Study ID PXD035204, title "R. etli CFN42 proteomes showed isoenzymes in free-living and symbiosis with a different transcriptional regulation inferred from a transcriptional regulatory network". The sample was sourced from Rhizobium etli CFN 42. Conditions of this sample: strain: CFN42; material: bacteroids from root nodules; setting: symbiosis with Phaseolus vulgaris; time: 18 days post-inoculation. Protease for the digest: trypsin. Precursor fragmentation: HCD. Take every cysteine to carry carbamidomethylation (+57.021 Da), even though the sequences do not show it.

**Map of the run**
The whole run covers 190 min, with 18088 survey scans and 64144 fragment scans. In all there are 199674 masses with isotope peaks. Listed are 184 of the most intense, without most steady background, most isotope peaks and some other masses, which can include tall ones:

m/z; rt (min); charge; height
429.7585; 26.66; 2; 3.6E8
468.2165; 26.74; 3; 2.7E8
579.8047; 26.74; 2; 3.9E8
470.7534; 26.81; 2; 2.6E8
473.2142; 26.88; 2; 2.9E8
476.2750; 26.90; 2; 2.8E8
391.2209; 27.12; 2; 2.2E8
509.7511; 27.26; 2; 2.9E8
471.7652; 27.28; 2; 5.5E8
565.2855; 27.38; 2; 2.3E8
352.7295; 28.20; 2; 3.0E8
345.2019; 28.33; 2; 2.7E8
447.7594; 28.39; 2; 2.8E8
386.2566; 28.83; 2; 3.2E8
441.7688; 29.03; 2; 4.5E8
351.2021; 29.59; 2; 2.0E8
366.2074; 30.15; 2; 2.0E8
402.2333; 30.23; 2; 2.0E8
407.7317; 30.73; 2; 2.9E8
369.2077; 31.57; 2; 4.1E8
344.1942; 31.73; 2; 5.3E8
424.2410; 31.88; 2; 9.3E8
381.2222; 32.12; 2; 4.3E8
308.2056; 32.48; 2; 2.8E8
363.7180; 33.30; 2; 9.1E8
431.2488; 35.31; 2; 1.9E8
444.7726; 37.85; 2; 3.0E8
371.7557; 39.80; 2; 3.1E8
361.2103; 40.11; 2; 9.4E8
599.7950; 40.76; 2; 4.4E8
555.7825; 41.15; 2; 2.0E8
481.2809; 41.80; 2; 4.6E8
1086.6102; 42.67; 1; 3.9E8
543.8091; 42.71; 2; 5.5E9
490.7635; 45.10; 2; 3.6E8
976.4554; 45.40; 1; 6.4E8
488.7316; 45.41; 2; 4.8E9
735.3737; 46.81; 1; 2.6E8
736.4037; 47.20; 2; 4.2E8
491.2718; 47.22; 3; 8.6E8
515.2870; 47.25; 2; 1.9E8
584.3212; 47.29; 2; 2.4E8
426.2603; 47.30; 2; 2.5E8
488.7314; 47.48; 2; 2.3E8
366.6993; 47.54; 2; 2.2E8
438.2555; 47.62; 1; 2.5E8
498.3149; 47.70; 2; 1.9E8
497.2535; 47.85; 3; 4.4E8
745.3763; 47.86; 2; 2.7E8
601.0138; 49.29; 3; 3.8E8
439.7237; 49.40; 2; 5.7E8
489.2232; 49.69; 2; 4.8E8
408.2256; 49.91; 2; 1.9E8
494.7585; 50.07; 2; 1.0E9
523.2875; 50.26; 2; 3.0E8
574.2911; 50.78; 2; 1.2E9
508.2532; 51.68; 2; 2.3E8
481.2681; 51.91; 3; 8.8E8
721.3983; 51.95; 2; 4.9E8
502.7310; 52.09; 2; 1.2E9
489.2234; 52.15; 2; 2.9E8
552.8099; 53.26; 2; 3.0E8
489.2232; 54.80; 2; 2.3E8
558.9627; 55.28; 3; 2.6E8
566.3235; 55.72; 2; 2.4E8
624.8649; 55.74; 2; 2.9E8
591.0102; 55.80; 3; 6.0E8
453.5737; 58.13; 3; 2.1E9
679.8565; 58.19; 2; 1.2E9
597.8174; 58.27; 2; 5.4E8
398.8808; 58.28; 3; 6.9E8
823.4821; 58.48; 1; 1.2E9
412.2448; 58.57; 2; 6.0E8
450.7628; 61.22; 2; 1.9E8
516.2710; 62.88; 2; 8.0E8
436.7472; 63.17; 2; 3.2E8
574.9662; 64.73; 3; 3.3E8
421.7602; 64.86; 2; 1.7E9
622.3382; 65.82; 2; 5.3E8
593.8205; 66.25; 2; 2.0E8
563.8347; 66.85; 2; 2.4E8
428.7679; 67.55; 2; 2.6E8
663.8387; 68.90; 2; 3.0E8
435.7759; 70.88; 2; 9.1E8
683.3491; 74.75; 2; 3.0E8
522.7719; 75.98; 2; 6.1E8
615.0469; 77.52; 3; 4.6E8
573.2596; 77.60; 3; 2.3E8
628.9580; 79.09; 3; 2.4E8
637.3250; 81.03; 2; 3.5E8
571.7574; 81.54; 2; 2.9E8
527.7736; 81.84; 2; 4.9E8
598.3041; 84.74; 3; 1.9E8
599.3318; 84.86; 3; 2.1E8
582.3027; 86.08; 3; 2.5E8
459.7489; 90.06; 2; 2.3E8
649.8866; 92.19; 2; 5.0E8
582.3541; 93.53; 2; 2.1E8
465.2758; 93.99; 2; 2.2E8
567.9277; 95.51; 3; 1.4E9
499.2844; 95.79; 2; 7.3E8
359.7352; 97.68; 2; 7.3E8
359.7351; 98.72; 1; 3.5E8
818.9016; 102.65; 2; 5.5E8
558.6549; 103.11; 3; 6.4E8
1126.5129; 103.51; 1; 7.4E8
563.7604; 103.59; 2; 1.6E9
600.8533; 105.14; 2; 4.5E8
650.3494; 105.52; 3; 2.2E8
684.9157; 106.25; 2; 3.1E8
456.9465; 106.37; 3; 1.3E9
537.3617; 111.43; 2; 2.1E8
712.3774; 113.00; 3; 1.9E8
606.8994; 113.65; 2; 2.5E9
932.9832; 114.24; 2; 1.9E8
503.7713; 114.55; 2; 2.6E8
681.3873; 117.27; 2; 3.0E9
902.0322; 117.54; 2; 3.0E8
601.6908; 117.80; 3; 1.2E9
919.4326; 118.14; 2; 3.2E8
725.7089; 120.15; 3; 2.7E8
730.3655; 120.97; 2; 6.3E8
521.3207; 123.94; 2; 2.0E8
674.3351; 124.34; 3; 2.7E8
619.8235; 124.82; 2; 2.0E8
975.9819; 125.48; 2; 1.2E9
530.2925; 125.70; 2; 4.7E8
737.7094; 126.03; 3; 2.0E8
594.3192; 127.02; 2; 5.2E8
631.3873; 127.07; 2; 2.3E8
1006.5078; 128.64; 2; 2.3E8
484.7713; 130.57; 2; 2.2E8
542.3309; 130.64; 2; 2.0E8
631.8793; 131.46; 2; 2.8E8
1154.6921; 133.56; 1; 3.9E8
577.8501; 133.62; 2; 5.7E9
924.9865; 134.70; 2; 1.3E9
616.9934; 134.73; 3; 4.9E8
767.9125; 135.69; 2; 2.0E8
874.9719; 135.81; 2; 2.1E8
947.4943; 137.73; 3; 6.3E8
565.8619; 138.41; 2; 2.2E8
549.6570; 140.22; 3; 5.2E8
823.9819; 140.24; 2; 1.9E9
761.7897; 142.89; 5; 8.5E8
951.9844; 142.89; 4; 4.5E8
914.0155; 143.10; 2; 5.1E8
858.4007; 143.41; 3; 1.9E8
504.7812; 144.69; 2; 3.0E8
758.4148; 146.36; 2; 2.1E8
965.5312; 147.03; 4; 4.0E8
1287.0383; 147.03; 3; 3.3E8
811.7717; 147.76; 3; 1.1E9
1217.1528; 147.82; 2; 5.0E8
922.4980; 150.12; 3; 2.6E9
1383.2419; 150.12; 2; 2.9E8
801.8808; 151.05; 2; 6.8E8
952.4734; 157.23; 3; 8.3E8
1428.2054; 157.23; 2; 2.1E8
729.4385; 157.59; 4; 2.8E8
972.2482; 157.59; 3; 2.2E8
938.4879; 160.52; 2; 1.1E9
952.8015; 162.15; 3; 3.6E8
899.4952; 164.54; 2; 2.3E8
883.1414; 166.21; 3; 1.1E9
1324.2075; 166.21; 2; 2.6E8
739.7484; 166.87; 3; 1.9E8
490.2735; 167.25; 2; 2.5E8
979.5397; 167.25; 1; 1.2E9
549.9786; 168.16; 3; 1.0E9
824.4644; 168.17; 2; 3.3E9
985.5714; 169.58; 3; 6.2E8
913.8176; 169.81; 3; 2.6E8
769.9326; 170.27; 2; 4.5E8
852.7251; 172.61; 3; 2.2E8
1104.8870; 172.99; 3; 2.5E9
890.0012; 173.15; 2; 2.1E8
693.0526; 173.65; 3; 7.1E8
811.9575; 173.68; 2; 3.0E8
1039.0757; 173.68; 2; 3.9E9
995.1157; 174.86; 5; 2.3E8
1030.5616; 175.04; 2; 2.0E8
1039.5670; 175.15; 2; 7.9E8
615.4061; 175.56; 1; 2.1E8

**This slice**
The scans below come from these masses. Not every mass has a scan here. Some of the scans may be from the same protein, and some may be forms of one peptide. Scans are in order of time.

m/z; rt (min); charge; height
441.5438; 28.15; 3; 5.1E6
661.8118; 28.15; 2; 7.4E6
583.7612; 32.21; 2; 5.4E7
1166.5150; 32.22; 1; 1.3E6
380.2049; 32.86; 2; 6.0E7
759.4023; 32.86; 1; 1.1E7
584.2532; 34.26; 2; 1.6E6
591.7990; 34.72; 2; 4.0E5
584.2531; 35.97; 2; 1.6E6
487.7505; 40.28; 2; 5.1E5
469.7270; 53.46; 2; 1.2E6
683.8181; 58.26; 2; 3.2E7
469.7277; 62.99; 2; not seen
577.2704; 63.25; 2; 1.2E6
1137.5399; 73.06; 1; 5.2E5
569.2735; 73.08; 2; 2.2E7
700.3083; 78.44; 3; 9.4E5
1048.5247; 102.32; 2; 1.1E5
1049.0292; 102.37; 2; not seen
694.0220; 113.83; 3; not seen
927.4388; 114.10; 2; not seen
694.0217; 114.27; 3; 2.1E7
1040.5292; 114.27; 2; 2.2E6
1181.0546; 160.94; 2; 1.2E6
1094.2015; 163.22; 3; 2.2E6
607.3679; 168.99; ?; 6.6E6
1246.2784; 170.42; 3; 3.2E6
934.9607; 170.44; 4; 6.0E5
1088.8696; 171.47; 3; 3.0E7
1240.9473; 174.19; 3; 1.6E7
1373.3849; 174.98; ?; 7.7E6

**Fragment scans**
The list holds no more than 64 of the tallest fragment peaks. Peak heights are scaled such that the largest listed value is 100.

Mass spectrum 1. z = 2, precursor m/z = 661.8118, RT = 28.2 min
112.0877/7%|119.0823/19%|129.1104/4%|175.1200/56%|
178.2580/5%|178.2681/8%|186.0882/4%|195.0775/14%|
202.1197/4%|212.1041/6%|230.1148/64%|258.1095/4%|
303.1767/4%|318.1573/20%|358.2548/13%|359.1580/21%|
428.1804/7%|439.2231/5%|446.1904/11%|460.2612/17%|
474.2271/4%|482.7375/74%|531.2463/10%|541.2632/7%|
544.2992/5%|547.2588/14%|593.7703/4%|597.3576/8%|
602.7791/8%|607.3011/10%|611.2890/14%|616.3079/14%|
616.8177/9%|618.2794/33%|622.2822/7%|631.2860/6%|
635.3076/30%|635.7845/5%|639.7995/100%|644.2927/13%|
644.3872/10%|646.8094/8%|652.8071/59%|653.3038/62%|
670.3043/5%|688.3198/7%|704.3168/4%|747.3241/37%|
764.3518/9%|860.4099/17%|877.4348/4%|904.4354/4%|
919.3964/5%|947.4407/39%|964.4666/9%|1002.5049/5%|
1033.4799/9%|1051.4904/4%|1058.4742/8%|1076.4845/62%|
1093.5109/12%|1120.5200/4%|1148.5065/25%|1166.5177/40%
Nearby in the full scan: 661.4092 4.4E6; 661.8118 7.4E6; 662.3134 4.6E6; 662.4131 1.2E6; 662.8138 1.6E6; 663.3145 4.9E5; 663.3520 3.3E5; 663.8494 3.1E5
Best match: TQESLESGCRR
ID confidence: almost certain, 99%
From: Succinate dehydrogenase flavoprotein subunit (sdhA, Q2K3E5)
Assigned peaks:
mz,ion
175.1200,y1+
635.3076,y5+
318.1573,y5++
764.3518,y6+
877.4348,y7+
439.2231,y7++
964.4666,y8+
482.7375,y8++
1093.5109,y9+
547.2588,y9++
611.2890,y10++
230.1148,b2+
359.1580,b3+
446.1904,b4+
688.3198,b6+
1148.5065,b10+
474.2271,y3-NH3+
531.2463,y4-NH3+
618.2794,y5-NH3+
747.3241,y6-NH3+
860.4099,y7-NH3+
947.4407,y8-NH3+
1076.4845,y9-NH3+
602.7791,y10-NH3++
212.1041,b2-H2O+
428.1804,b4-H2O+
541.2632,b5-H2O+
670.3043,b6-H2O+
202.1197,a2+
652.8071,precursor-H2O++
653.3038,precursor-NH3++
258.1095,internal QE
112.0877,immonium R-NH3

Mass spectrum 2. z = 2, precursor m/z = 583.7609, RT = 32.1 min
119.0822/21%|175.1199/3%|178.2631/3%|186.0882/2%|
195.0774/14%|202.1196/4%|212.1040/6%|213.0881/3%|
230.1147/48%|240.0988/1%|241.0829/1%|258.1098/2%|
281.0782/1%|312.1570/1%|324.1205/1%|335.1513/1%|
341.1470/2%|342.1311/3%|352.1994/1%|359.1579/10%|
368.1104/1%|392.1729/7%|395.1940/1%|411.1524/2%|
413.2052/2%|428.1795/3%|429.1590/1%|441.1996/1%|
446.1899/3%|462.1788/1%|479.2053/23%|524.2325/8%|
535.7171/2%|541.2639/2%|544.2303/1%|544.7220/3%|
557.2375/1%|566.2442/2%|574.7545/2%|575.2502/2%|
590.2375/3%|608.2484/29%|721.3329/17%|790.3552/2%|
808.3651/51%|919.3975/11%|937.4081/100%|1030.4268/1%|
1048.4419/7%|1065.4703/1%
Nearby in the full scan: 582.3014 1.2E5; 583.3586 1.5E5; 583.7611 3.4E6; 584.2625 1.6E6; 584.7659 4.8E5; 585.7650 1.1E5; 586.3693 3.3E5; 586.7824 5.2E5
Compared with scan 1, this peptide measures about 156.10 Da lighter. The peaks in common include that scan's b2+, b3+, b4+ and y1+. Shifted by that mass: scan 1's y5+ to 479.2053 (y4+ here), y6+ to 608.2484 (y5+ here), y7+ to 721.3329 (y6+ here), y8+ to 808.3651 (y7+ here), y9+ to 937.4081 (y8+ here).
Best match: TQESLESGCR
ID confidence: almost certain, 99%
From: Succinate dehydrogenase flavoprotein subunit (sdhA, Q2K3E5)
Assigned peaks:
mz,ion
175.1199,y1+
335.1513,y2+
392.1729,y3+
479.2053,y4+
608.2484,y5+
721.3329,y6+
808.3651,y7+
937.4081,y8+
1065.4703,y9+
230.1147,b2+
359.1579,b3+
446.1899,b4+
462.1788,y4-NH3+
590.2375,y5-H2O+
790.3552,y7-H2O+
919.3975,y8-H2O+
1048.4419,y9-NH3+
524.2325,y9-H2O++
212.1040,b2-H2O+
213.0881,b2-NH3+
341.1470,b3-H2O+
342.1311,b3-NH3+
428.1795,b4-H2O+
429.1590,b4-NH3+
541.2639,b5-H2O+
202.1196,a2+
574.7545,precursor-H2O++
575.2502,precursor-NH3++
240.0988,internal QE-H2O
258.1098,internal QE

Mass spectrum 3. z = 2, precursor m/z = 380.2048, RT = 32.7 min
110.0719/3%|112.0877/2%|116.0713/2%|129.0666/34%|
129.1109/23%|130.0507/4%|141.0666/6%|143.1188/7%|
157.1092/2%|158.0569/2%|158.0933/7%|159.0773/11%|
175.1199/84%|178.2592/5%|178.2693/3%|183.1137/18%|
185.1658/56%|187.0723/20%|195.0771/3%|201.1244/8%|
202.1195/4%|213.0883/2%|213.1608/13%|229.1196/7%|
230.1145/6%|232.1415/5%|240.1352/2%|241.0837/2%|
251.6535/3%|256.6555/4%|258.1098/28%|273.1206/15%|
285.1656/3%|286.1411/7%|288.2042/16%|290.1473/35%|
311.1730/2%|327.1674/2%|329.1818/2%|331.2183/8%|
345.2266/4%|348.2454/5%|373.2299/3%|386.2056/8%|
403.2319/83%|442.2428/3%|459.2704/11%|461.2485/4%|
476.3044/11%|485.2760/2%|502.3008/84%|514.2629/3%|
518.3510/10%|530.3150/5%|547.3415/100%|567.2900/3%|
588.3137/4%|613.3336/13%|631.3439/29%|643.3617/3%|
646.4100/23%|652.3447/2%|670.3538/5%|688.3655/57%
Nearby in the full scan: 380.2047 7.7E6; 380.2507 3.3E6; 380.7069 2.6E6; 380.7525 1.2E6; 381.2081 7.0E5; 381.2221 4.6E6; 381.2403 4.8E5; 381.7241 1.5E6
Best match: AGEVIDR
ID confidence: almost certain, 99%
From: Succinate dehydrogenase flavoprotein subunit (sdhA, Q2K3E5)
Assigned peaks:
mz,ion
175.1199,y1+
290.1473,y2+
403.2319,y3+
502.3008,y4+
251.6535,y4++
631.3439,y5+
688.3655,y6+
129.0666,b2+
258.1098,b3+
157.1092,y1-H2O+
158.0933,y1-NH3+
273.1206,y2-NH3+
386.2056,y3-NH3+
485.2760,y4-NH3+
613.3336,y5-H2O+
670.3538,y6-H2O+
230.1145,a3+
159.0773,internal GE-CO
185.1658,internal VI-CO
187.0723,internal GE
201.1244,internal EV-CO
213.1608,internal VI
229.1196,internal EV
286.1411,internal GEV
112.0877,immonium R-NH3

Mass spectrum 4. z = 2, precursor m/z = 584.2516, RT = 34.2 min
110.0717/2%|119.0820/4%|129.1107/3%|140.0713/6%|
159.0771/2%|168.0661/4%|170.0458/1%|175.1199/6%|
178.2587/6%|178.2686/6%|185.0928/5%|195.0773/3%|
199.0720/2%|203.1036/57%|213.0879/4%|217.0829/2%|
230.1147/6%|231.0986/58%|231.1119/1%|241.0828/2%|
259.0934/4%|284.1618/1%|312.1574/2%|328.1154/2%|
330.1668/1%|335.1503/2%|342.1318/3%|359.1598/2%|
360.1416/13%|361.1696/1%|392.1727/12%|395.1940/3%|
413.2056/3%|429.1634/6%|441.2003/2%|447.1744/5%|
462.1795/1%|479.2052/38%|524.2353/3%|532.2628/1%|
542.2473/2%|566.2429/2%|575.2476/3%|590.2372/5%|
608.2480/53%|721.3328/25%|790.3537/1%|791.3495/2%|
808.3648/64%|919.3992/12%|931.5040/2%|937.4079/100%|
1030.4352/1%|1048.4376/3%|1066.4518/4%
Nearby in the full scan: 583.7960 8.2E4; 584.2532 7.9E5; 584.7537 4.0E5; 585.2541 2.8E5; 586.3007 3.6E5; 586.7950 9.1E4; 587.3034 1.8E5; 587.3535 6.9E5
Relative to scan 2, this peptide measures about 0.98 Da heavier. Shared peaks include scan 2's y1+, y2+, y3+, y4+, y5+, y6+, y7+ and y8+. Moved by the same mass: scan 2's b2+ to 231.0986, b3+ to 360.1416, b4+ to 447.1744, y9+ to 1066.4518.
Best match: TQ(deam)ESLESGCR
ID confidence: almost certain, 99%
From: Succinate dehydrogenase flavoprotein subunit (sdhA, Q2K3E5)
Assigned peaks:
mz,ion
175.1199,y1+
335.1503,y2+
392.1727,y3+
479.2052,y4+
608.2480,y5+
721.3328,y6+
361.1696,y6++
808.3648,y7+
937.4079,y8+
1066.4518,y9+
231.0986,b2+
360.1416,b3+
447.1744,b4+
462.1795,y4-NH3+
590.2372,y5-H2O+
790.3537,y7-H2O+
919.3992,y8-H2O+
1048.4376,y9-H2O+
213.0879,b2-H2O+
342.1318,b3-H2O+
429.1634,b4-H2O+
542.2473,b5-H2O+
203.1036,a2+
575.2476,precursor-H2O++
199.0720,internal ES-H2O
217.0829,internal ES
241.0828,internal Q(deam)E-H2O
259.0934,internal Q(deam)E
312.1574,internal ESL-H2O
330.1668,internal ESL

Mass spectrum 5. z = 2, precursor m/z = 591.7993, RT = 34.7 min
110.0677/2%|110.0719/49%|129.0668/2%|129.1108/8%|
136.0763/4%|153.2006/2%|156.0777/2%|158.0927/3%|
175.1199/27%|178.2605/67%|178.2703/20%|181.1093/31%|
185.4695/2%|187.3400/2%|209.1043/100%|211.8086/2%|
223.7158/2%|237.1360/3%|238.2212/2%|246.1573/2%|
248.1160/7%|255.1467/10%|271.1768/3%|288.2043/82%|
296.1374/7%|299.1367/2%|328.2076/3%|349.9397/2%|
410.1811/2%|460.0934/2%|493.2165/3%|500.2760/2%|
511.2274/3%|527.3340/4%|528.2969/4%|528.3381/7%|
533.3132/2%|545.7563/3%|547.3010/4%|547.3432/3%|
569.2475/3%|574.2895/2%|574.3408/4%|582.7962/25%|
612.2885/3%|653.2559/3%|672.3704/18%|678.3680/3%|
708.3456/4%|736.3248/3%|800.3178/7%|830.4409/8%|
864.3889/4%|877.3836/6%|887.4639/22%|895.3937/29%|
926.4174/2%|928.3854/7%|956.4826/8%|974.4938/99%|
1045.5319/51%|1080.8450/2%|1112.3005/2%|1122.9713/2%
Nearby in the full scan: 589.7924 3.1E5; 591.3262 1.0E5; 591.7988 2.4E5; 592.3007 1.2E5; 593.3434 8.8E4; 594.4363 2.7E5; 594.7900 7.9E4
Best match: HASGGTPTADLR
ID confidence: almost certain, 99%
From: Succinate dehydrogenase flavoprotein subunit (sdhA, Q2K3E5)
Assigned peaks:
mz,ion
175.1199,y1+
288.2043,y2+
672.3704,y6+
830.4409,y8+
887.4639,y9+
974.4938,y10+
1045.5319,y11+
209.1043,b2+
296.1374,b3+
410.1811,b5+
511.2274,b6+
895.3937,b10+
158.0927,y1-NH3+
271.1768,y2-NH3+
956.4826,y10-H2O+
493.2165,b6-H2O+
877.3836,b10-H2O+
181.1093,a2+
582.7962,precursor-H2O++
110.0719,immonium H

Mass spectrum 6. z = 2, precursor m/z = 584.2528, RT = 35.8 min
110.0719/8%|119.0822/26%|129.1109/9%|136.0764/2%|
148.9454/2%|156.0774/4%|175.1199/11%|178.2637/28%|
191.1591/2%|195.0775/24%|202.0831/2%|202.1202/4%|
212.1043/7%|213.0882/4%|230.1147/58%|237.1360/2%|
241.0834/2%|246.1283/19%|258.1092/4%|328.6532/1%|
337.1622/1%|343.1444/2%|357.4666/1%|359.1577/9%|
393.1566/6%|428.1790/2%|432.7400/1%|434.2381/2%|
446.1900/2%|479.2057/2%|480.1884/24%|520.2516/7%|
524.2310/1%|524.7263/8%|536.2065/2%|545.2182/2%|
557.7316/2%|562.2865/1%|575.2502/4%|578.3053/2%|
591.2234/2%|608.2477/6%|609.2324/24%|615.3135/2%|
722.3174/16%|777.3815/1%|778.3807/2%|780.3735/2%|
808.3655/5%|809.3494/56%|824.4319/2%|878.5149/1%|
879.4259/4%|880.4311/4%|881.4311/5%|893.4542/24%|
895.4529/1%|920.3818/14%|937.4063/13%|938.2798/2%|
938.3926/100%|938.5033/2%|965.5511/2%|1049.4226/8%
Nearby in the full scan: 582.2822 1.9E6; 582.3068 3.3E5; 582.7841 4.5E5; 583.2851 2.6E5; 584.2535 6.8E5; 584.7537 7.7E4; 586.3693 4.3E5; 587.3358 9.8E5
Best match: no peptide assigned

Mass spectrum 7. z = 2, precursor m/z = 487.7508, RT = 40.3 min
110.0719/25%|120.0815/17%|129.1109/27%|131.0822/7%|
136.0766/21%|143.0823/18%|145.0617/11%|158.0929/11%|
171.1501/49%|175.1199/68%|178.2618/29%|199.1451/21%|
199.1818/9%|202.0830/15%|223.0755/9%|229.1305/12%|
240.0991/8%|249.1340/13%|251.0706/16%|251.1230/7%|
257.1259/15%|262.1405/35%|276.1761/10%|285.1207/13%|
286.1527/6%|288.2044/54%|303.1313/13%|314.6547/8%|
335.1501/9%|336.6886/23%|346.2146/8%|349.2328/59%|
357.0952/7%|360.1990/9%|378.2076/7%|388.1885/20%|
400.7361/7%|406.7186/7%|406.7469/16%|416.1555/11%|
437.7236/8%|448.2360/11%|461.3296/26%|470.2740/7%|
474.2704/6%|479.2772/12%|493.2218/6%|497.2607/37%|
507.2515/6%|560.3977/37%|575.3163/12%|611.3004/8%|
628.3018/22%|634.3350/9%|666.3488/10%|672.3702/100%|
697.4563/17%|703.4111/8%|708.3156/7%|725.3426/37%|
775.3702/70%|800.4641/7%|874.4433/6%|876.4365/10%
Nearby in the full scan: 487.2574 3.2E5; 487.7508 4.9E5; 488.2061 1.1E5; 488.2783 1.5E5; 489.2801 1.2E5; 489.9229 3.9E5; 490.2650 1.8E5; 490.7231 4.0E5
Against scan 5, the neutral mass is about 208.10 Da lighter. Shared peaks include that scan's y1+, y2+ and y6+. Moved by the same mass: that scan's b5+ to 202.0830 (b3+ here), b6+ to 303.1313 (b4+ here).
Best match: SGGTPTADLR
ID confidence: almost certain, 99%
From: Succinate dehydrogenase flavoprotein subunit (sdhA, Q2K3E5)
Assigned peaks:
mz,ion
175.1199,y1+
288.2044,y2+
474.2704,y4+
575.3163,y5+
672.3702,y6+
336.6886,y6++
145.0617,b2+
202.0830,b3+
303.1313,b4+
158.0929,y1-NH3+
378.2076,y7-H2O++
406.7186,y8-H2O++
285.1207,b4-H2O+

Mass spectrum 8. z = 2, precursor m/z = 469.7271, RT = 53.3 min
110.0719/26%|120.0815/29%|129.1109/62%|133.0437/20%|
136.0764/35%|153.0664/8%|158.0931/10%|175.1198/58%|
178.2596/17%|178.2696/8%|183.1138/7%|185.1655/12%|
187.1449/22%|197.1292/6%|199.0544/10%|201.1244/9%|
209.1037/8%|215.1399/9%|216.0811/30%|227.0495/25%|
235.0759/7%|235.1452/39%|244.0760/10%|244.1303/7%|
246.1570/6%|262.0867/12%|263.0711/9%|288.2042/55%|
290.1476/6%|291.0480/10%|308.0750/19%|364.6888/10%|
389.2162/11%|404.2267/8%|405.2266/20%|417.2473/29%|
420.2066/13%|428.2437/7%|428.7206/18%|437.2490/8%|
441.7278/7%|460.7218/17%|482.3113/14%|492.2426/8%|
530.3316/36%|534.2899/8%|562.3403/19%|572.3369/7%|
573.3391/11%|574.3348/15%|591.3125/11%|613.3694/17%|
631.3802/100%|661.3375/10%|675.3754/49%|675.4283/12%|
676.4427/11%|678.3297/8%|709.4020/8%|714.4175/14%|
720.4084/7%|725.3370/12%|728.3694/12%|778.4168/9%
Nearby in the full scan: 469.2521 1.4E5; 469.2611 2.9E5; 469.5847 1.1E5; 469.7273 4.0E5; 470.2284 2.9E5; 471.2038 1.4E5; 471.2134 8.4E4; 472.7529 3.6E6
Best match: CM(ox)TLEIR
ID confidence: almost certain, 99%
From: Succinate dehydrogenase flavoprotein subunit (sdhA, Q2K3E5)
Assigned peaks:
mz,ion
175.1198,y1+
288.2042,y2+
417.2473,y3+
530.3316,y4+
631.3802,y5+
778.4168,y6+
308.0750,b2+
158.0931,y1-NH3+
613.3694,y5-H2O+
714.4175,y6-CH4SO+
244.0760,b2-CH4SO+
133.0437,a1+
460.7218,precursor-H2O++

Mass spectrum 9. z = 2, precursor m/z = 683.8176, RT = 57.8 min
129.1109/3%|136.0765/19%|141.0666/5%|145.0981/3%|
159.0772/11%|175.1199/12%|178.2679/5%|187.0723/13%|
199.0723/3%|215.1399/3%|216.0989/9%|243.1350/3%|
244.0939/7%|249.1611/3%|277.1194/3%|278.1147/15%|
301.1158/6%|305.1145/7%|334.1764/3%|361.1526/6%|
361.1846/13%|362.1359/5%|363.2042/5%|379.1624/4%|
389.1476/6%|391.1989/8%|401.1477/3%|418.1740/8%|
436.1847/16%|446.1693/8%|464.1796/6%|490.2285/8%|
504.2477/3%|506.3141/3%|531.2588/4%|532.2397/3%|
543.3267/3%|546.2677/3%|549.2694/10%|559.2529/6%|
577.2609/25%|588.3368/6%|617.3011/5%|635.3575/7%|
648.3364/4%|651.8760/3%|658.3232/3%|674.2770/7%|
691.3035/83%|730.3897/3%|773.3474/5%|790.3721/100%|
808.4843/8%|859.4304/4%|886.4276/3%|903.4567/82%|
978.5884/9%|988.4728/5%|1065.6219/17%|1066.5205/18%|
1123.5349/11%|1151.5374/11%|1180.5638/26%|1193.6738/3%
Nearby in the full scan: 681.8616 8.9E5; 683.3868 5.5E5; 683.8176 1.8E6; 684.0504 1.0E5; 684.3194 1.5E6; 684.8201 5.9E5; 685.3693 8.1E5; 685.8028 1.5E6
Best match: GEGGYLVNSEGER
ID confidence: almost certain, 99%
From: Succinate dehydrogenase flavoprotein subunit (sdhA, Q2K3E5)
Assigned peaks:
mz,ion
175.1199,y1+
361.1846,y3+
490.2285,y4+
691.3035,y6+
903.4567,y8+
1066.5205,y9+
1123.5349,y10+
1180.5638,y11+
187.0723,b2+
244.0939,b3+
301.1158,b4+
464.1796,b5+
577.2609,b6+
790.3721,b8+
674.2770,y6-NH3+
886.4276,y8-NH3+
446.1693,b5-H2O+
559.2529,b6-H2O+
658.3232,b7-H2O+
773.3474,b8-NH3+
159.0772,a2+
216.0989,a3+
436.1847,a5+
549.2694,a6+
278.1147,internal GGY
334.1764,internal GYL
391.1989,internal GGYL
136.0765,immonium Y

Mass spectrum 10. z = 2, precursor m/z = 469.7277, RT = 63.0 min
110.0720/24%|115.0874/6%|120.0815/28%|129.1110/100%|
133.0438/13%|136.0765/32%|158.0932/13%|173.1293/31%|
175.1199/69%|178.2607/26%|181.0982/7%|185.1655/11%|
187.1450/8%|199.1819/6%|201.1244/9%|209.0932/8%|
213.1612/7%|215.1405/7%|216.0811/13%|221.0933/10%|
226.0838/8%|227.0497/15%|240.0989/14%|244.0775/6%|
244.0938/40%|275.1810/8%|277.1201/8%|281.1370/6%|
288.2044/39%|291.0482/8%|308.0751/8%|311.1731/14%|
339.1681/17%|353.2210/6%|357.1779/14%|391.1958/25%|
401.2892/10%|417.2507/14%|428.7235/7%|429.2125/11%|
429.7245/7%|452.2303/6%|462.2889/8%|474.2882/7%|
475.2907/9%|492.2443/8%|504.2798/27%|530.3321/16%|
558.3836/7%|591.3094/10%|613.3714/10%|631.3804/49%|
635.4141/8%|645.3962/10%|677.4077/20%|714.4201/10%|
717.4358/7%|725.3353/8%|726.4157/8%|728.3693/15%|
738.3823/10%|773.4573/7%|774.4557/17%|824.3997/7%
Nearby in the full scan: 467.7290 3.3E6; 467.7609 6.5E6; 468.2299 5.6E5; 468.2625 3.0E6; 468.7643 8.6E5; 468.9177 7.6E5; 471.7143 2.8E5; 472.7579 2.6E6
Same precursor as scan 8, but 10 min later. Recurring here: scan 8's b2+, y1+, y2+, y3+, y4+ and y5+.
Best match: CM(ox)TLEIR
ID confidence: almost certain, 99%
From: Succinate dehydrogenase flavoprotein subunit (sdhA, Q2K3E5)
Assigned peaks:
mz,ion
175.1199,y1+
288.2044,y2+
417.2507,y3+
530.3321,y4+
631.3804,y5+
308.0751,b2+
158.0932,y1-NH3+
613.3714,y5-H2O+
714.4201,y6-CH4SO+
244.0775,b2-CH4SO+
133.0438,a1+

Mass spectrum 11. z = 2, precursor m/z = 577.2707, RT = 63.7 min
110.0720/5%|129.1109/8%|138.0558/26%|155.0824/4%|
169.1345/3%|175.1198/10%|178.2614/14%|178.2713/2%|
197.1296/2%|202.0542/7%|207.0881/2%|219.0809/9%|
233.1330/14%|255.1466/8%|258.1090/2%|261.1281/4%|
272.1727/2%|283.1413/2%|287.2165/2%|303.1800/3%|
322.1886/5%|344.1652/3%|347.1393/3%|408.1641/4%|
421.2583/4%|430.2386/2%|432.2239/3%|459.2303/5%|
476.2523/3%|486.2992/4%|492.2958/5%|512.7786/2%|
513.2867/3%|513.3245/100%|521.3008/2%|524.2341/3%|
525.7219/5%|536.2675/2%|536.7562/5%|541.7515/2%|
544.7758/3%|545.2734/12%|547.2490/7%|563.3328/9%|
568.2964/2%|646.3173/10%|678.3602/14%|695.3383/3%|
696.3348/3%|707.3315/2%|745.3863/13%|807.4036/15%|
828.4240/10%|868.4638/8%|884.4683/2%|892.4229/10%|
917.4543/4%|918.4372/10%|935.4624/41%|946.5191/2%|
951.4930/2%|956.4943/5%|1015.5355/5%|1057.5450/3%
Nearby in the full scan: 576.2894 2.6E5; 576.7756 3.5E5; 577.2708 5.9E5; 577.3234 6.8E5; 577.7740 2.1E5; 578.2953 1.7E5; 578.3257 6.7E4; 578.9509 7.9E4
Best match: AM(ox)QEDAAVFR
ID confidence: almost certain, 99%
From: Succinate dehydrogenase flavoprotein subunit (sdhA, Q2K3E5)
Assigned peaks:
mz,ion
175.1198,y1+
322.1886,y2+
421.2583,y3+
492.2958,y4+
563.3328,y5+
678.3602,y6+
807.4036,y7+
935.4624,y8+
541.7515,y9++
219.0809,b2+
347.1393,b3+
917.4543,y8-H2O+
918.4372,y8-NH3+
459.2303,y8-H2O++
155.0824,b2-CH4SO+
283.1413,b3-CH4SO+
545.2734,precursor-CH4SO++
258.1090,internal DAA

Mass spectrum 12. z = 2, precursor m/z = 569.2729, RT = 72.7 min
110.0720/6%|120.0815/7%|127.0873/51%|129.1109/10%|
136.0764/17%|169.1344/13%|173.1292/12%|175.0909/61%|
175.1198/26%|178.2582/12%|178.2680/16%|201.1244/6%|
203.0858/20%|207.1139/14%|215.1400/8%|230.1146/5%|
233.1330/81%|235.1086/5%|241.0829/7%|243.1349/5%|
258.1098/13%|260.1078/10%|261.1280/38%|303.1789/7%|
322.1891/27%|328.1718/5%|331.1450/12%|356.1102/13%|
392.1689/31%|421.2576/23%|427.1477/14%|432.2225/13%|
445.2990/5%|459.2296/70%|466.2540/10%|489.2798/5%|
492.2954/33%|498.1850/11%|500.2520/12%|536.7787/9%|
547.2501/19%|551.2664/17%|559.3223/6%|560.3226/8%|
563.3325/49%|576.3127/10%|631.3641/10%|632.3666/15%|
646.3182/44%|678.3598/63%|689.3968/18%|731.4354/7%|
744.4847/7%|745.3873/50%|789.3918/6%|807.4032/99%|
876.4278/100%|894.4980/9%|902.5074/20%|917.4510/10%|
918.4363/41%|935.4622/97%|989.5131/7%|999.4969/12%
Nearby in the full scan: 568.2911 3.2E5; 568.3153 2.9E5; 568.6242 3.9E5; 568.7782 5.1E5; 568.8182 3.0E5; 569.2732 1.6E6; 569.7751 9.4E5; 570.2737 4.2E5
Compared with scan 11, the neutral mass is about 16.00 Da lighter. The peaks in common include that scan's y1+, y2+, y3+, y4+, y5+, y6+, y7+ and y8+. Moved by the same mass: that scan's b2+ to 203.0858, b3+ to 331.1450.
Best match: AMQEDAAVFR
ID confidence: almost certain, 99%
From: Succinate dehydrogenase flavoprotein subunit (sdhA, Q2K3E5)
Assigned peaks:
mz,ion
175.1198,y1+
322.1891,y2+
421.2576,y3+
492.2954,y4+
563.3325,y5+
678.3598,y6+
807.4032,y7+
935.4622,y8+
203.0858,b2+
331.1450,b3+
789.3918,y7-H2O+
917.4510,y8-H2O+
918.4363,y8-NH3+
459.2296,y8-H2O++
175.0909,a2+
230.1146,internal QE-CO
258.1098,internal QE
260.1078,internal MQ
120.0815,immonium F

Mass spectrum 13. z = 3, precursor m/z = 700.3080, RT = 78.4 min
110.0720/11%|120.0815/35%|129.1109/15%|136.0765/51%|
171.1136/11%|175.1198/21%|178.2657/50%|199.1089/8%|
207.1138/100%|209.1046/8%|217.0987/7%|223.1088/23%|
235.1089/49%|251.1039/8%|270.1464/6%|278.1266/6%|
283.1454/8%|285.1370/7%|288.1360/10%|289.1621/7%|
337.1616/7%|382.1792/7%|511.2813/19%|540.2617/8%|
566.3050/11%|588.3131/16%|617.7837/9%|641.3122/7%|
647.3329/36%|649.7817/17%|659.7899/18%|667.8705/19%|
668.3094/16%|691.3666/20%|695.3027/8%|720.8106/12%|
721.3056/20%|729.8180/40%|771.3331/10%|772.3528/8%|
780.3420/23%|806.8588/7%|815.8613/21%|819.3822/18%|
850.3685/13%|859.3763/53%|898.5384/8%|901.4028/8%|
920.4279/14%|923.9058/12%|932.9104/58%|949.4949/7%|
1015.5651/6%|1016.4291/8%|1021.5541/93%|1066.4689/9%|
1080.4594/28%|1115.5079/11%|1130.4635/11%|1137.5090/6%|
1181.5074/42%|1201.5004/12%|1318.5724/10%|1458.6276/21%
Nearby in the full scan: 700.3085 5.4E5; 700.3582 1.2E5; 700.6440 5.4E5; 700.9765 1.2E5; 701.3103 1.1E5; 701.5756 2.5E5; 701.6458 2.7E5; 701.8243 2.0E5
Best match: AYFSATS(-h2o)AHTCTGDGGGMVAR
ID confidence: highly likely, 90%
From: Succinate dehydrogenase flavoprotein subunit (sdhA, Q2K3E5)
Assigned peaks:
mz,ion
175.1198,y1+
647.3329,y7+
819.3822,y9+
920.4279,y10+
1080.4594,y11+
1181.5074,y12+
1318.5724,y13+
659.7899,y13++
695.3027,y14++
1458.6276,y15+
729.8180,y15++
780.3420,y16++
815.8613,y17++
859.3763,y18++
932.9104,y19++
235.1089,b2+
382.1792,b3+
720.8106,y15-H2O++
721.3056,y15-NH3++
771.3331,y16-H2O++
806.8588,y17-H2O++
850.3685,y18-H2O++
923.9058,y19-H2O++
217.0987,b2-H2O+
207.1138,a2+
171.1136,internal VA
209.1046,internal AH
278.1266,internal S(-h2o)AH
110.0720,immonium H
120.0815,immonium F
136.0765,immonium Y

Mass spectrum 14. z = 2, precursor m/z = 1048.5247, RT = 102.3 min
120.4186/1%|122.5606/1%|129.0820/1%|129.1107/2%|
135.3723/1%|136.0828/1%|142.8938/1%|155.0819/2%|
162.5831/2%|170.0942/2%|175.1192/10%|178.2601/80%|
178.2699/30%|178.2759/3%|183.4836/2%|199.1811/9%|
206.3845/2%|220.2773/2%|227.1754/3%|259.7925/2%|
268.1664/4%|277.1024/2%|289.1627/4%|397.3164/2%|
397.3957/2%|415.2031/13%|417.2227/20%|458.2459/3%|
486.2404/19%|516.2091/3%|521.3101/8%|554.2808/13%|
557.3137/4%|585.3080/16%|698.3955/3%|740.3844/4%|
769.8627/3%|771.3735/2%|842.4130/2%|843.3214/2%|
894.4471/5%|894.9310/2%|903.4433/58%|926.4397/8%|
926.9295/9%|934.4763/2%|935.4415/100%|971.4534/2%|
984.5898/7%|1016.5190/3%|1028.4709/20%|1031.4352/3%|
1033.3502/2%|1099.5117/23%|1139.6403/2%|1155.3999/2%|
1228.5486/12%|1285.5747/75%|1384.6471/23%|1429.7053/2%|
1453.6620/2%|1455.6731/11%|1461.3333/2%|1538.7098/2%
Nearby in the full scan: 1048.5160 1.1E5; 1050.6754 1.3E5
Best match: IIPGLM(ox)AVGEAGCASVHGANR
ID confidence: almost certain, 99%
From: Succinate dehydrogenase flavoprotein subunit (sdhA, Q2K3E5)
Assigned peaks:
mz,ion
175.1192,y1+
289.1627,y2+
417.2227,y4+
554.2808,y5+
740.3844,y7+
971.4534,y9+
1028.4709,y10+
1099.5117,y11+
1228.5486,y12+
1285.5747,y13+
1384.6471,y14+
1455.6731,y15+
935.4415,y19++
227.1754,b2+
1538.7098,y16-CH4SO+
903.4433,y19-CH4SO++
926.4397,y19-H2O++
926.9295,y19-NH3++
199.1811,a2+
155.0819,internal PG
268.1664,internal IPG
415.2031,internal PGLM(ox)
486.2404,internal PGLM(ox)A
585.3080,internal PGLM(ox)AV

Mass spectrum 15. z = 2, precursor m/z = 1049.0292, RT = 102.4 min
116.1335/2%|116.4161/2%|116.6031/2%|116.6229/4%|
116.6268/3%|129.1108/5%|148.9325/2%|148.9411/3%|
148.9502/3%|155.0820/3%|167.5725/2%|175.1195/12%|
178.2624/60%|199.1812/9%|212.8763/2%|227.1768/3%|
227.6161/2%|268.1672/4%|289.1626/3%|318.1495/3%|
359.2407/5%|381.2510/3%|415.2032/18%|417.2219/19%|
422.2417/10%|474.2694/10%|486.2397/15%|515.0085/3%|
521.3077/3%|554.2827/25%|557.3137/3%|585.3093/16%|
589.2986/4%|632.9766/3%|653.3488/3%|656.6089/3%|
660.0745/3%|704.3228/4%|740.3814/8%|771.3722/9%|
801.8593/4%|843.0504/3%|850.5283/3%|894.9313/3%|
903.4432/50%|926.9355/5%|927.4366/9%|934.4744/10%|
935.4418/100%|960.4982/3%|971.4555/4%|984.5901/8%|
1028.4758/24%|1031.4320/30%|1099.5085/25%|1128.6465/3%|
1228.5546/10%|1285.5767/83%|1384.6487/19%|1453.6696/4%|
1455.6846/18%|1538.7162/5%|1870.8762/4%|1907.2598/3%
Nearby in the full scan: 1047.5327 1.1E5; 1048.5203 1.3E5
Best match: IIPGLM(ox)AVGEAGCASVHGANR selected as M+1
ID confidence: almost certain, 99%
From: Succinate dehydrogenase flavoprotein subunit (sdhA, Q2K3E5)
Assigned peaks:
mz,ion
175.1195,y1+
289.1626,y2+
417.2219,y4+
554.2827,y5+
653.3488,y6+
740.3814,y7+
971.4555,y9+
1028.4758,y10+
1099.5085,y11+
1228.5546,y12+
1285.5767,y13+
1384.6487,y14+
1455.6846,y15+
801.8593,y16++
935.4418,y19++
227.1768,b2+
381.2510,b4+
1538.7162,y16-CH4SO+
903.4432,y19-CH4SO++
926.9355,y19-NH3++
199.1812,a2+
155.0820,internal PG
268.1672,internal IPG
318.1495,internal GLM(ox)
415.2032,internal PGLM(ox)
486.2397,internal PGLM(ox)A
585.3093,internal PGLM(ox)AV
927.4366,y19-NH3++ M+1

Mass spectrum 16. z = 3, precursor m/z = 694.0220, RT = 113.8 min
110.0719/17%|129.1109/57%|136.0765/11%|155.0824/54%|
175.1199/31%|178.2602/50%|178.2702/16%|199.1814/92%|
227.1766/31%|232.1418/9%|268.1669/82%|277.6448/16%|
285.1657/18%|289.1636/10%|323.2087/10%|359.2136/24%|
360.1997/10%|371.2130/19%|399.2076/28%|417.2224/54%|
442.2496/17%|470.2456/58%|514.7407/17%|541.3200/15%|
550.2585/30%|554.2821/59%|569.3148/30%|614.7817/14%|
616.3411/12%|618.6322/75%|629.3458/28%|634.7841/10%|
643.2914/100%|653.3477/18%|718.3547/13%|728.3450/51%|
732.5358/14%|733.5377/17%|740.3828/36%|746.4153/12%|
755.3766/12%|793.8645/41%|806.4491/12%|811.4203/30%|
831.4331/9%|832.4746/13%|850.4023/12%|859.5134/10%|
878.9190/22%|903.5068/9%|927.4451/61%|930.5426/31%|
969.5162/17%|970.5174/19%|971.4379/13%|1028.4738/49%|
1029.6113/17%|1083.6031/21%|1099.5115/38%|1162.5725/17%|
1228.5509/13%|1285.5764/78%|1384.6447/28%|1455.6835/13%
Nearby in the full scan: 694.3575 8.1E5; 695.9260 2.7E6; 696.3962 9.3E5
Against scan 14, this peptide measures about 15.99 Da lighter. Shared peaks include that scan's y5+, y7+, y10+, y11+, y12+, y13+, y14+ and y15+. Shifted by that mass, divided by the ion's charge: scan 14's y19++ to 927.4451.
Best match: IIPGLMAVGEAGCASVHGANR
ID confidence: almost certain, 99%
From: Succinate dehydrogenase flavoprotein subunit (sdhA, Q2K3E5)
Assigned peaks:
mz,ion
175.1199,y1+
289.1636,y2+
360.1997,y3+
417.2224,y4+
554.2821,y5+
277.6448,y5++
653.3477,y6+
740.3828,y7+
811.4203,y8+
1028.4738,y10+
514.7407,y10++
1099.5115,y11+
550.2585,y11++
1228.5509,y12+
614.7817,y12++
1285.5764,y13+
643.2914,y13++
1384.6447,y14+
1455.6835,y15+
728.3450,y15++
793.8645,y16++
850.4023,y17++
878.9190,y18++
927.4451,y19++
618.6322,y19+++
227.1766,b2+
634.7841,y13-NH3++
199.1814,a2+
155.0824,internal PG
268.1669,internal IPG
399.2076,internal PGLM
470.2456,internal PGLMA
569.3148,internal PGLMAV
110.0719,immonium H

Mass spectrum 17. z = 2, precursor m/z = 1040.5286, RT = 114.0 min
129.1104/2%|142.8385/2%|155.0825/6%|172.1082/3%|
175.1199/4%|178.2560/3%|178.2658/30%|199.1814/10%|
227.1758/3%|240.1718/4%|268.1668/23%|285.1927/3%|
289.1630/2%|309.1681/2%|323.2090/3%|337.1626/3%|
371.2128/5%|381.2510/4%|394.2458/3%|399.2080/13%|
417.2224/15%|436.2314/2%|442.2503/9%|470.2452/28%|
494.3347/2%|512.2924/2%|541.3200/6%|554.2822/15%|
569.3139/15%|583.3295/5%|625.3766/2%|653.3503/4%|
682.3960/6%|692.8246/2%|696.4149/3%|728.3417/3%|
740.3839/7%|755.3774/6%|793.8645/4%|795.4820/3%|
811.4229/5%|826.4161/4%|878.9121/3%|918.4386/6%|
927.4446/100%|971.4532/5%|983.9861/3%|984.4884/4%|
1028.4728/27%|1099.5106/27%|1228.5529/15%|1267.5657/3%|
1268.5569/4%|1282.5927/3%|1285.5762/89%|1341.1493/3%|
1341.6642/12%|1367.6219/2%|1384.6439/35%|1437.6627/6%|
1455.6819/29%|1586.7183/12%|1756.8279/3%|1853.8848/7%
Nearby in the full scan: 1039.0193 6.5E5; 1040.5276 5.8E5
Same neutral mass as scan 16, at another charge and at about the same time. The peaks in common include that scan's y12+, y13+, y14+, y15+, y15++, y16++, y18++ and y19++.
Best match: IIPGLMAVGEAGCASVHGANR
ID confidence: almost certain, 99%
From: Succinate dehydrogenase flavoprotein subunit (sdhA, Q2K3E5)
Assigned peaks:
mz,ion
175.1199,y1+
289.1630,y2+
417.2224,y4+
554.2822,y5+
653.3503,y6+
740.3839,y7+
811.4229,y8+
971.4532,y9+
1028.4728,y10+
1099.5106,y11+
1228.5529,y12+
1285.5762,y13+
1384.6439,y14+
692.8246,y14++
1455.6819,y15+
728.3417,y15++
1586.7183,y16+
793.8645,y16++
1756.8279,y18+
878.9121,y18++
1853.8848,y19+
927.4446,y19++
983.9861,y20++
227.1758,b2+
381.2510,b4+
494.3347,b5+
625.3766,b6+
696.4149,b7+
795.4820,b8+
399.2080,y4-H2O+
1267.5657,y13-H2O+
1268.5569,y13-NH3+
1367.6219,y14-NH3+
1437.6627,y15-H2O+
918.4386,y19-H2O++
199.1814,a2+
155.0825,internal PG
268.1668,internal IPG
470.2452,internal PGLMA
569.3139,internal PGLMAV
984.4884,y20++ M+1

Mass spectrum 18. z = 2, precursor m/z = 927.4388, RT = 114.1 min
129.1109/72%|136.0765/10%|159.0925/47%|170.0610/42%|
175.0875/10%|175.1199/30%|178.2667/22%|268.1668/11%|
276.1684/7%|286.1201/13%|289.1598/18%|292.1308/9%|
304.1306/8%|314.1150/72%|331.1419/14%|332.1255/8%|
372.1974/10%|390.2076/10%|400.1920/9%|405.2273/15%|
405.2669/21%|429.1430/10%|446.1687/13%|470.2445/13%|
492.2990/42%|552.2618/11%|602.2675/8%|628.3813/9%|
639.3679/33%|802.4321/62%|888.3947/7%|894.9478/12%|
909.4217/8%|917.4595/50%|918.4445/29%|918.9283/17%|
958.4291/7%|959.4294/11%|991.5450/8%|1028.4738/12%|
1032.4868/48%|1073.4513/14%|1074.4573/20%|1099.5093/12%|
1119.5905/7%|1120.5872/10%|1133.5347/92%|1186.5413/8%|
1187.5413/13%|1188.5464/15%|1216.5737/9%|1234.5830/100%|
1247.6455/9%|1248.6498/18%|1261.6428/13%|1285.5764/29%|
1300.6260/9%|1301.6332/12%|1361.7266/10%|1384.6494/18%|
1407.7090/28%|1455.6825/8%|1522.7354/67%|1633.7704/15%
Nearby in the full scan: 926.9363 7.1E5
Against scan 17, the neutral mass is about 226.18 Da lighter. The peaks in common include scan 17's y1+, y2+, y10+, y11+, y13+, y14+ and y15+. Shifted by that mass: scan 17's b7+ to 470.2445 (b5+ here).
Best match: PGLMAVGEAGCASVHGANR
ID confidence: highly likely, 85%
From: Succinate dehydrogenase flavoprotein subunit (sdhA, Q2K3E5)
Assigned peaks:
mz,ion
175.1199,y1+
289.1598,y2+
1028.4738,y10+
1099.5093,y11+
1285.5764,y13+
1384.6494,y14+
1455.6825,y15+
268.1668,b3+
470.2445,b5+
400.1920,y4-NH3+
918.4445,precursor-H2O++
918.9283,precursor-NH3++

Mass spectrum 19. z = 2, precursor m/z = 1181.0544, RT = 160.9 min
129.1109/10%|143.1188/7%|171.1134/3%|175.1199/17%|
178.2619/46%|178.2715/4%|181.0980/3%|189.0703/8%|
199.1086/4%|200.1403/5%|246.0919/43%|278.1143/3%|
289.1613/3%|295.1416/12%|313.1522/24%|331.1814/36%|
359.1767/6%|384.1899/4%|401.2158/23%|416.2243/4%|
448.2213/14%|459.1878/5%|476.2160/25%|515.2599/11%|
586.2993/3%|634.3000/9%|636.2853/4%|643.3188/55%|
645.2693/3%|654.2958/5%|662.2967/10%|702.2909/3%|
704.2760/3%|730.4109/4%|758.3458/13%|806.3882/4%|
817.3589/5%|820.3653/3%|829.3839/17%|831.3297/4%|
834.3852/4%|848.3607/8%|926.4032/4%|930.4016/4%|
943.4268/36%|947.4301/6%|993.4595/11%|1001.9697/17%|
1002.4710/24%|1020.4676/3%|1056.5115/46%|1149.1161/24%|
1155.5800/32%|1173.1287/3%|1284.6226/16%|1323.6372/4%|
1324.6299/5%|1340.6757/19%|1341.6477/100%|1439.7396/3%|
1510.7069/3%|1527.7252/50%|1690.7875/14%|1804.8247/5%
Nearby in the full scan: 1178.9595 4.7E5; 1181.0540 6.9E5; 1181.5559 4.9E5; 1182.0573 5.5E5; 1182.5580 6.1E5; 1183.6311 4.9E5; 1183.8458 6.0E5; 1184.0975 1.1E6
Best match: MGGIPTNYWGEVLNADGANPER
ID confidence: almost certain, 99%
From: Succinate dehydrogenase flavoprotein subunit (sdhA, Q2K3E5)
Assigned peaks:
mz,ion
175.1199,y1+
401.2158,y3+
515.2599,y4+
586.2993,y5+
643.3188,y6+
758.3458,y7+
829.3839,y8+
943.4268,y9+
1056.5115,y10+
1155.5800,y11+
1284.6226,y12+
1341.6477,y13+
1527.7252,y14+
1690.7875,y15+
1804.8247,y16+
1001.9697,y18++
189.0703,b2+
246.0919,b3+
359.1767,b4+
834.3852,b8+
1020.4676,b9+
384.1899,y3-NH3+
926.4032,y9-NH3+
634.3000,y12-NH3++
1323.6372,y13-H2O+
1324.6299,y13-NH3+
1510.7069,y14-NH3+
993.4595,y18-NH3++
654.2958,b7-NH3+
817.3589,b8-NH3+
331.1814,a4+
806.3882,a8+
143.1188,internal GI-CO
171.1134,internal GI
181.0980,internal PT-H2O
199.1086,internal PT
278.1143,internal NY
295.1416,internal PTN-H2O
313.1522,internal PTN
476.2160,internal PTNY
662.2967,internal PTNYW
1002.4710,y18++ M+1

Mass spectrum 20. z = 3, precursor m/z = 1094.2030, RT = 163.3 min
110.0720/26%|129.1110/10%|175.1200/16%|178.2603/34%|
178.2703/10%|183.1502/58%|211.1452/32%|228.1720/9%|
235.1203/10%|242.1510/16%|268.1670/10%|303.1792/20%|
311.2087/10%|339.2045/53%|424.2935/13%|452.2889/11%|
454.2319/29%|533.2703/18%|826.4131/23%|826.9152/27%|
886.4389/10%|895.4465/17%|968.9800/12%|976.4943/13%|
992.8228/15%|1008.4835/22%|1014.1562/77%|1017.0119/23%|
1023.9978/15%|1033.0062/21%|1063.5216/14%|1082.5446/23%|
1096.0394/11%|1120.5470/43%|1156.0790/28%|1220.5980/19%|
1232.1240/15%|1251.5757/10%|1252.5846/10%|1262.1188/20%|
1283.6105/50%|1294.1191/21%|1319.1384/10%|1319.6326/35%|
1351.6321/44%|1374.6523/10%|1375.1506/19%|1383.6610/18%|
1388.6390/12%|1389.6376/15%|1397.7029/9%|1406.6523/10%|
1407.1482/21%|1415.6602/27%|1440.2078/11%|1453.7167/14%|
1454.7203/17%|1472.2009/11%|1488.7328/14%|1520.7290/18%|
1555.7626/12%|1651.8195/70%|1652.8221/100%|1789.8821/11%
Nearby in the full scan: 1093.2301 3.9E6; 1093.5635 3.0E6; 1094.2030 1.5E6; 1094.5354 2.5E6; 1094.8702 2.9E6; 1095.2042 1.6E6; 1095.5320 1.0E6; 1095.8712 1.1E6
Best match: AGLPLQDM(ox)EFVQFHPTGIYGSGCLITEGAR
ID confidence: highly likely, 90%
From: Succinate dehydrogenase flavoprotein subunit (sdhA, Q2K3E5)
Assigned peaks:
mz,ion
175.1200,y1+
303.1792,y3+
533.2703,y5+
976.4943,y9+
1063.5216,y10+
1120.5470,y11+
1283.6105,y12+
1453.7167,y14+
1651.8195,y16+
826.4131,y16++
242.1510,b3+
339.2045,b4+
452.2889,b5+
1023.9978,y19-NH3++
1406.6523,y25-NH3++
1252.5846,b23-H2O++
311.2087,a4+
424.2935,a5+
268.1670,internal GLP
454.2319,internal PLQD
110.0720,immonium H
826.9152,y16++ M+1
1407.1482,y25-NH3++ M+1
1454.7203,y14+ M+1
1652.8221,y16+ M+1

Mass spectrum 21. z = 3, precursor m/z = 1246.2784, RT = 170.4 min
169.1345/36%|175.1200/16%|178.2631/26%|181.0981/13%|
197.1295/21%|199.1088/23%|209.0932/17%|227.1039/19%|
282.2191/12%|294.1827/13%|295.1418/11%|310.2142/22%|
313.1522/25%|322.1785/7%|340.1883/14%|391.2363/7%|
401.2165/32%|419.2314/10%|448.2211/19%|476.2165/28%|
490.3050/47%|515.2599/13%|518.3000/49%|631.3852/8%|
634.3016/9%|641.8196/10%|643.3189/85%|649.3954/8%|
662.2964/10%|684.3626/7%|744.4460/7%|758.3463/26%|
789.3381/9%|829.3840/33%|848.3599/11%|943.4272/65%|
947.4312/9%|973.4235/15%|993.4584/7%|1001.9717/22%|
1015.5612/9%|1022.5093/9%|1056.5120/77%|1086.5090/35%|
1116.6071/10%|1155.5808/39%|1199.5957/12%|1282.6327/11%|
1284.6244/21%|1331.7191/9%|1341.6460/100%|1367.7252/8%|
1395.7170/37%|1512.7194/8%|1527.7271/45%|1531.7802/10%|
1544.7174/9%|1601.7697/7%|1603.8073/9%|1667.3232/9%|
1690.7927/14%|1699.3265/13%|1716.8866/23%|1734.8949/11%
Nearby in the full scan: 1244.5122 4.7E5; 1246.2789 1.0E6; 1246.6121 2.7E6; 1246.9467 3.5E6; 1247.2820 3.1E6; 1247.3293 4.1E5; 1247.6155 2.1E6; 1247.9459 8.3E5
Against scan 19, the neutral mass is about 1375.72 Da heavier. Shared peaks include scan 19's y9+, y10+, y11+, y12+, y13+, y14+, y15+ and y18++. Moved by the same mass: that scan's b4+ to 1734.8949 (b16+ here).
Best match: EPIPVLPTVHYNM(ox)GGIPTNYWGEVLNADGANPER
ID confidence: almost certain, 99%
From: Succinate dehydrogenase flavoprotein subunit (sdhA, Q2K3E5)
Assigned peaks:
mz,ion
175.1200,y1+
401.2165,y3+
515.2599,y4+
643.3189,y6+
758.3463,y7+
829.3840,y8+
943.4272,y9+
1056.5120,y10+
1155.5808,y11+
1284.6244,y12+
1341.6460,y13+
1527.7271,y14+
1690.7927,y15+
1001.9717,y18++
1544.7174,y28++
1699.3265,y31++
227.1039,b2+
340.1883,b3+
649.3954,b6+
1734.8949,b16+
634.3016,y12-NH3++
993.4584,y18-NH3++
1512.7194,y28-CH4SO++
1667.3232,y31-CH4SO++
209.0932,b2-H2O+
322.1785,b3-H2O+
419.2314,b4-H2O+
518.3000,b5-H2O+
631.3852,b6-H2O+
1603.8073,b15-H2O+
1716.8866,b16-H2O+
1282.6327,b23-H2O++
199.1088,a2+
169.1345,internal PV-CO
197.1295,internal PV
295.1418,internal PTN-H2O
310.2142,internal IPV
313.1522,internal PTN
476.2165,internal PTNY
662.2964,internal PTNYW

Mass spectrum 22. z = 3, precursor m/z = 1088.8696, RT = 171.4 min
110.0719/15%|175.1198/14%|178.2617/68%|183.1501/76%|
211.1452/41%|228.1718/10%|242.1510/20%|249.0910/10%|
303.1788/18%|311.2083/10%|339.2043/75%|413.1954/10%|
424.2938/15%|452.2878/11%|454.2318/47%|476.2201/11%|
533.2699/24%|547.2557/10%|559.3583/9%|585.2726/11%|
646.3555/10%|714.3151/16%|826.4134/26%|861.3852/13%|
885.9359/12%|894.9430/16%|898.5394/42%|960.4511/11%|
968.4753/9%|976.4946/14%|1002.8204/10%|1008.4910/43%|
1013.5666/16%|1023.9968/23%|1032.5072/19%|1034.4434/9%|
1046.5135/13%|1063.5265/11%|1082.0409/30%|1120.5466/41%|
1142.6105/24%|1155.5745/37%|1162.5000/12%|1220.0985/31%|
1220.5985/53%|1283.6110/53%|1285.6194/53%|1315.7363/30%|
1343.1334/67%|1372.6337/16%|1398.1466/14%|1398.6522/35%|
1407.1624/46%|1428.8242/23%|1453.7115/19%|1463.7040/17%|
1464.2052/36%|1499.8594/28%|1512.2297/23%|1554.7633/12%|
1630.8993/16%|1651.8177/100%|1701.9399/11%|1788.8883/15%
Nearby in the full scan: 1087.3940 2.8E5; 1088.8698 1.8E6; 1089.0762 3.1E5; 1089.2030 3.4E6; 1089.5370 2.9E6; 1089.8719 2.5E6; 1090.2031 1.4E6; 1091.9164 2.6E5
Relative to scan 20, this peptide measures about 16.00 Da lighter. Recurring here: scan 20's y3+, y5+, y9+, y10+, y11+, y12+, y14+ and y16+.
Best match: AGLPLQDMEFVQFHPTGIYGSGCLITEGAR
ID confidence: almost certain, 99%
From: Succinate dehydrogenase flavoprotein subunit (sdhA, Q2K3E5)
Assigned peaks:
mz,ion
175.1198,y1+
303.1788,y3+
533.2699,y5+
646.3555,y6+
976.4946,y9+
1063.5265,y10+
1120.5466,y11+
1283.6110,y12+
1453.7115,y14+
1554.7633,y15+
1651.8177,y16+
1788.8883,y17+
894.9430,y17++
968.4753,y18++
1032.5072,y19++
1082.0409,y20++
1155.5745,y21++
1220.0985,y22++
1285.6194,y23++
1343.1334,y24++
1407.1624,y25++
1463.7040,y26++
1512.2297,y27++
1008.4910,y27+++
242.1510,b3+
339.2043,b4+
452.2878,b5+
826.4134,b8+
885.9359,y17-H2O++
1023.9968,y19-NH3++
1398.1466,y25-H2O++
1398.6522,y25-NH3++
311.2083,a4+
424.2938,a5+
183.1501,internal LP-CO
211.1452,internal LP
413.1954,internal QFH
454.2318,internal PLQD
585.2726,internal PLQDM
714.3151,internal PLQDME
110.0719,immonium H
1220.5985,y22++ M+1
1464.2052,y26++ M+1

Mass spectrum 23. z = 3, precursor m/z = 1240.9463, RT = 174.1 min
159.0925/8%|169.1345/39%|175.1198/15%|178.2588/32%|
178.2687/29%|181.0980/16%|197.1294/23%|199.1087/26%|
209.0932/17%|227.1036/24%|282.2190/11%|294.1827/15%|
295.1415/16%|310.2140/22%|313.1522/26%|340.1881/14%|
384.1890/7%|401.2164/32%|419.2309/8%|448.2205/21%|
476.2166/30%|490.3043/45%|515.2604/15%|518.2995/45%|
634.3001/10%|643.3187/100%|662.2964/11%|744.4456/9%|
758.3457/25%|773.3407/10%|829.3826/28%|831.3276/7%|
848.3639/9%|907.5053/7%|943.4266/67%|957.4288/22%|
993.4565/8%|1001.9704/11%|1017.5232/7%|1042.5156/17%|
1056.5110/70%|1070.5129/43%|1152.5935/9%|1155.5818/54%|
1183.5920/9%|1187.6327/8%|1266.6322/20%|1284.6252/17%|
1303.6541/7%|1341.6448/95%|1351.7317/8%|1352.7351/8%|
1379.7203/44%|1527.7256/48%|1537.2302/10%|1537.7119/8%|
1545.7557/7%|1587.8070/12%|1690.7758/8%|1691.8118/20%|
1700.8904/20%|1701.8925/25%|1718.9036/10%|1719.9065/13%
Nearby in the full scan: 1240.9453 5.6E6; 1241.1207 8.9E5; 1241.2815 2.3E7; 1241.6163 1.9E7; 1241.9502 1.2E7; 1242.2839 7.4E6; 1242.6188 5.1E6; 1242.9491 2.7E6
Relative to scan 21, the neutral mass is about 16.00 Da lighter. Shared peaks include scan 21's y9+, y10+, y11+, y12+, y13+, y14+, y15+ and y18++. Moved by the same mass: scan 21's b16+ to 1718.9036.
Best match: EPIPVLPTVHYNMGGIPTNYWGEVLNADGANPER
ID confidence: highly likely, 90%
From: Succinate dehydrogenase flavoprotein subunit (sdhA, Q2K3E5)
Assigned peaks:
mz,ion
175.1198,y1+
401.2164,y3+
515.2604,y4+
643.3187,y6+
758.3457,y7+
829.3826,y8+
943.4266,y9+
1056.5110,y10+
1155.5818,y11+
1284.6252,y12+
1341.6448,y13+
1527.7256,y14+
1690.7758,y15+
1001.9704,y18++
227.1036,b2+
340.1881,b3+
1718.9036,b16+
384.1890,y3-NH3+
634.3001,y12-NH3++
993.4565,y18-NH3++
209.0932,b2-H2O+
419.2309,b4-H2O+
518.2995,b5-H2O+
1587.8070,b15-H2O+
1700.8904,b16-H2O+
199.1087,a2+
169.1345,internal PV-CO
197.1294,internal PV
295.1415,internal PTN-H2O
310.2140,internal IPV
313.1522,internal PTN
476.2166,internal PTNY
662.2964,internal PTNYW
159.0925,immonium W
1701.8925,b16-H2O+ M+1
1719.9065,b16+ M+1

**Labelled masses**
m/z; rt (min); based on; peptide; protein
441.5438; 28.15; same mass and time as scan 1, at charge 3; TQESLESGCRR; sdhA
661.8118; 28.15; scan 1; TQESLESGCRR; sdhA
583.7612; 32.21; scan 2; TQESLESGCR; sdhA
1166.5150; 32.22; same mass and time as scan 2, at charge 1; TQESLESGCR; sdhA
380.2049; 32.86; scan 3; AGEVIDR; sdhA
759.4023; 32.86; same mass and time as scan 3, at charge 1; AGEVIDR; sdhA
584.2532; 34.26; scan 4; TQ(deam)ESLESGCR; sdhA
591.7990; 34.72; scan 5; HASGGTPTADLR; sdhA
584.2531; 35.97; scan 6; not assigned; -
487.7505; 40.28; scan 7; SGGTPTADLR; sdhA
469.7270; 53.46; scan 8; CM(ox)TLEIR; sdhA
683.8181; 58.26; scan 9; GEGGYLVNSEGER; sdhA
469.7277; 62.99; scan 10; CM(ox)TLEIR; sdhA
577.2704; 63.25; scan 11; AM(ox)QEDAAVFR; sdhA
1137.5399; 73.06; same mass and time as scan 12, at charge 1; AMQEDAAVFR; sdhA
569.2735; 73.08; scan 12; AMQEDAAVFR; sdhA
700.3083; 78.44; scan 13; AYFSATS(-h2o)AHTCTGDGGGMVAR; sdhA
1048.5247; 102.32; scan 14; IIPGLM(ox)AVGEAGCASVHGANR; sdhA
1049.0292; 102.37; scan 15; IIPGLM(ox)AVGEAGCASVHGANR selected as M+1; sdhA
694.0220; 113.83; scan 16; IIPGLMAVGEAGCASVHGANR; sdhA
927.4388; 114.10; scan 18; PGLMAVGEAGCASVHGANR; sdhA
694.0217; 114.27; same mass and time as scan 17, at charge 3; IIPGLMAVGEAGCASVHGANR; sdhA
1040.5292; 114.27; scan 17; IIPGLMAVGEAGCASVHGANR; sdhA
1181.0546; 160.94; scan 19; MGGIPTNYWGEVLNADGANPER; sdhA
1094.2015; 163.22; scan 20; AGLPLQDM(ox)EFVQFHPTGIYGSGCLITEGAR; sdhA
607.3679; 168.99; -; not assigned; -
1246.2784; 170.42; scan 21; EPIPVLPTVHYNM(ox)GGIPTNYWGEVLNADGANPER; sdhA
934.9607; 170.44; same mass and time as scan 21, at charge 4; EPIPVLPTVHYNM(ox)GGIPTNYWGEVLNADGANPER; sdhA
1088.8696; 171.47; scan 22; AGLPLQDMEFVQFHPTGIYGSGCLITEGAR; sdhA
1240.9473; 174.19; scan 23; EPIPVLPTVHYNMGGIPTNYWGEVLNADGANPER; sdhA
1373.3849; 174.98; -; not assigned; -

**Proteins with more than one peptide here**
- Scans 1, 2, 3, 4, 5, 7, 8, 9, 10, 11, 12, 13, 14, 15, 16, 17, 18, 19, 20, 21, 22 and 23: 14 peptides of Succinate dehydrogenase flavoprotein subunit (sdhA, Q2K3E5). These scans cover residues 222-285, 306-312, 358-412, 432-438, 462-473 and 479-499 of its 613 residues.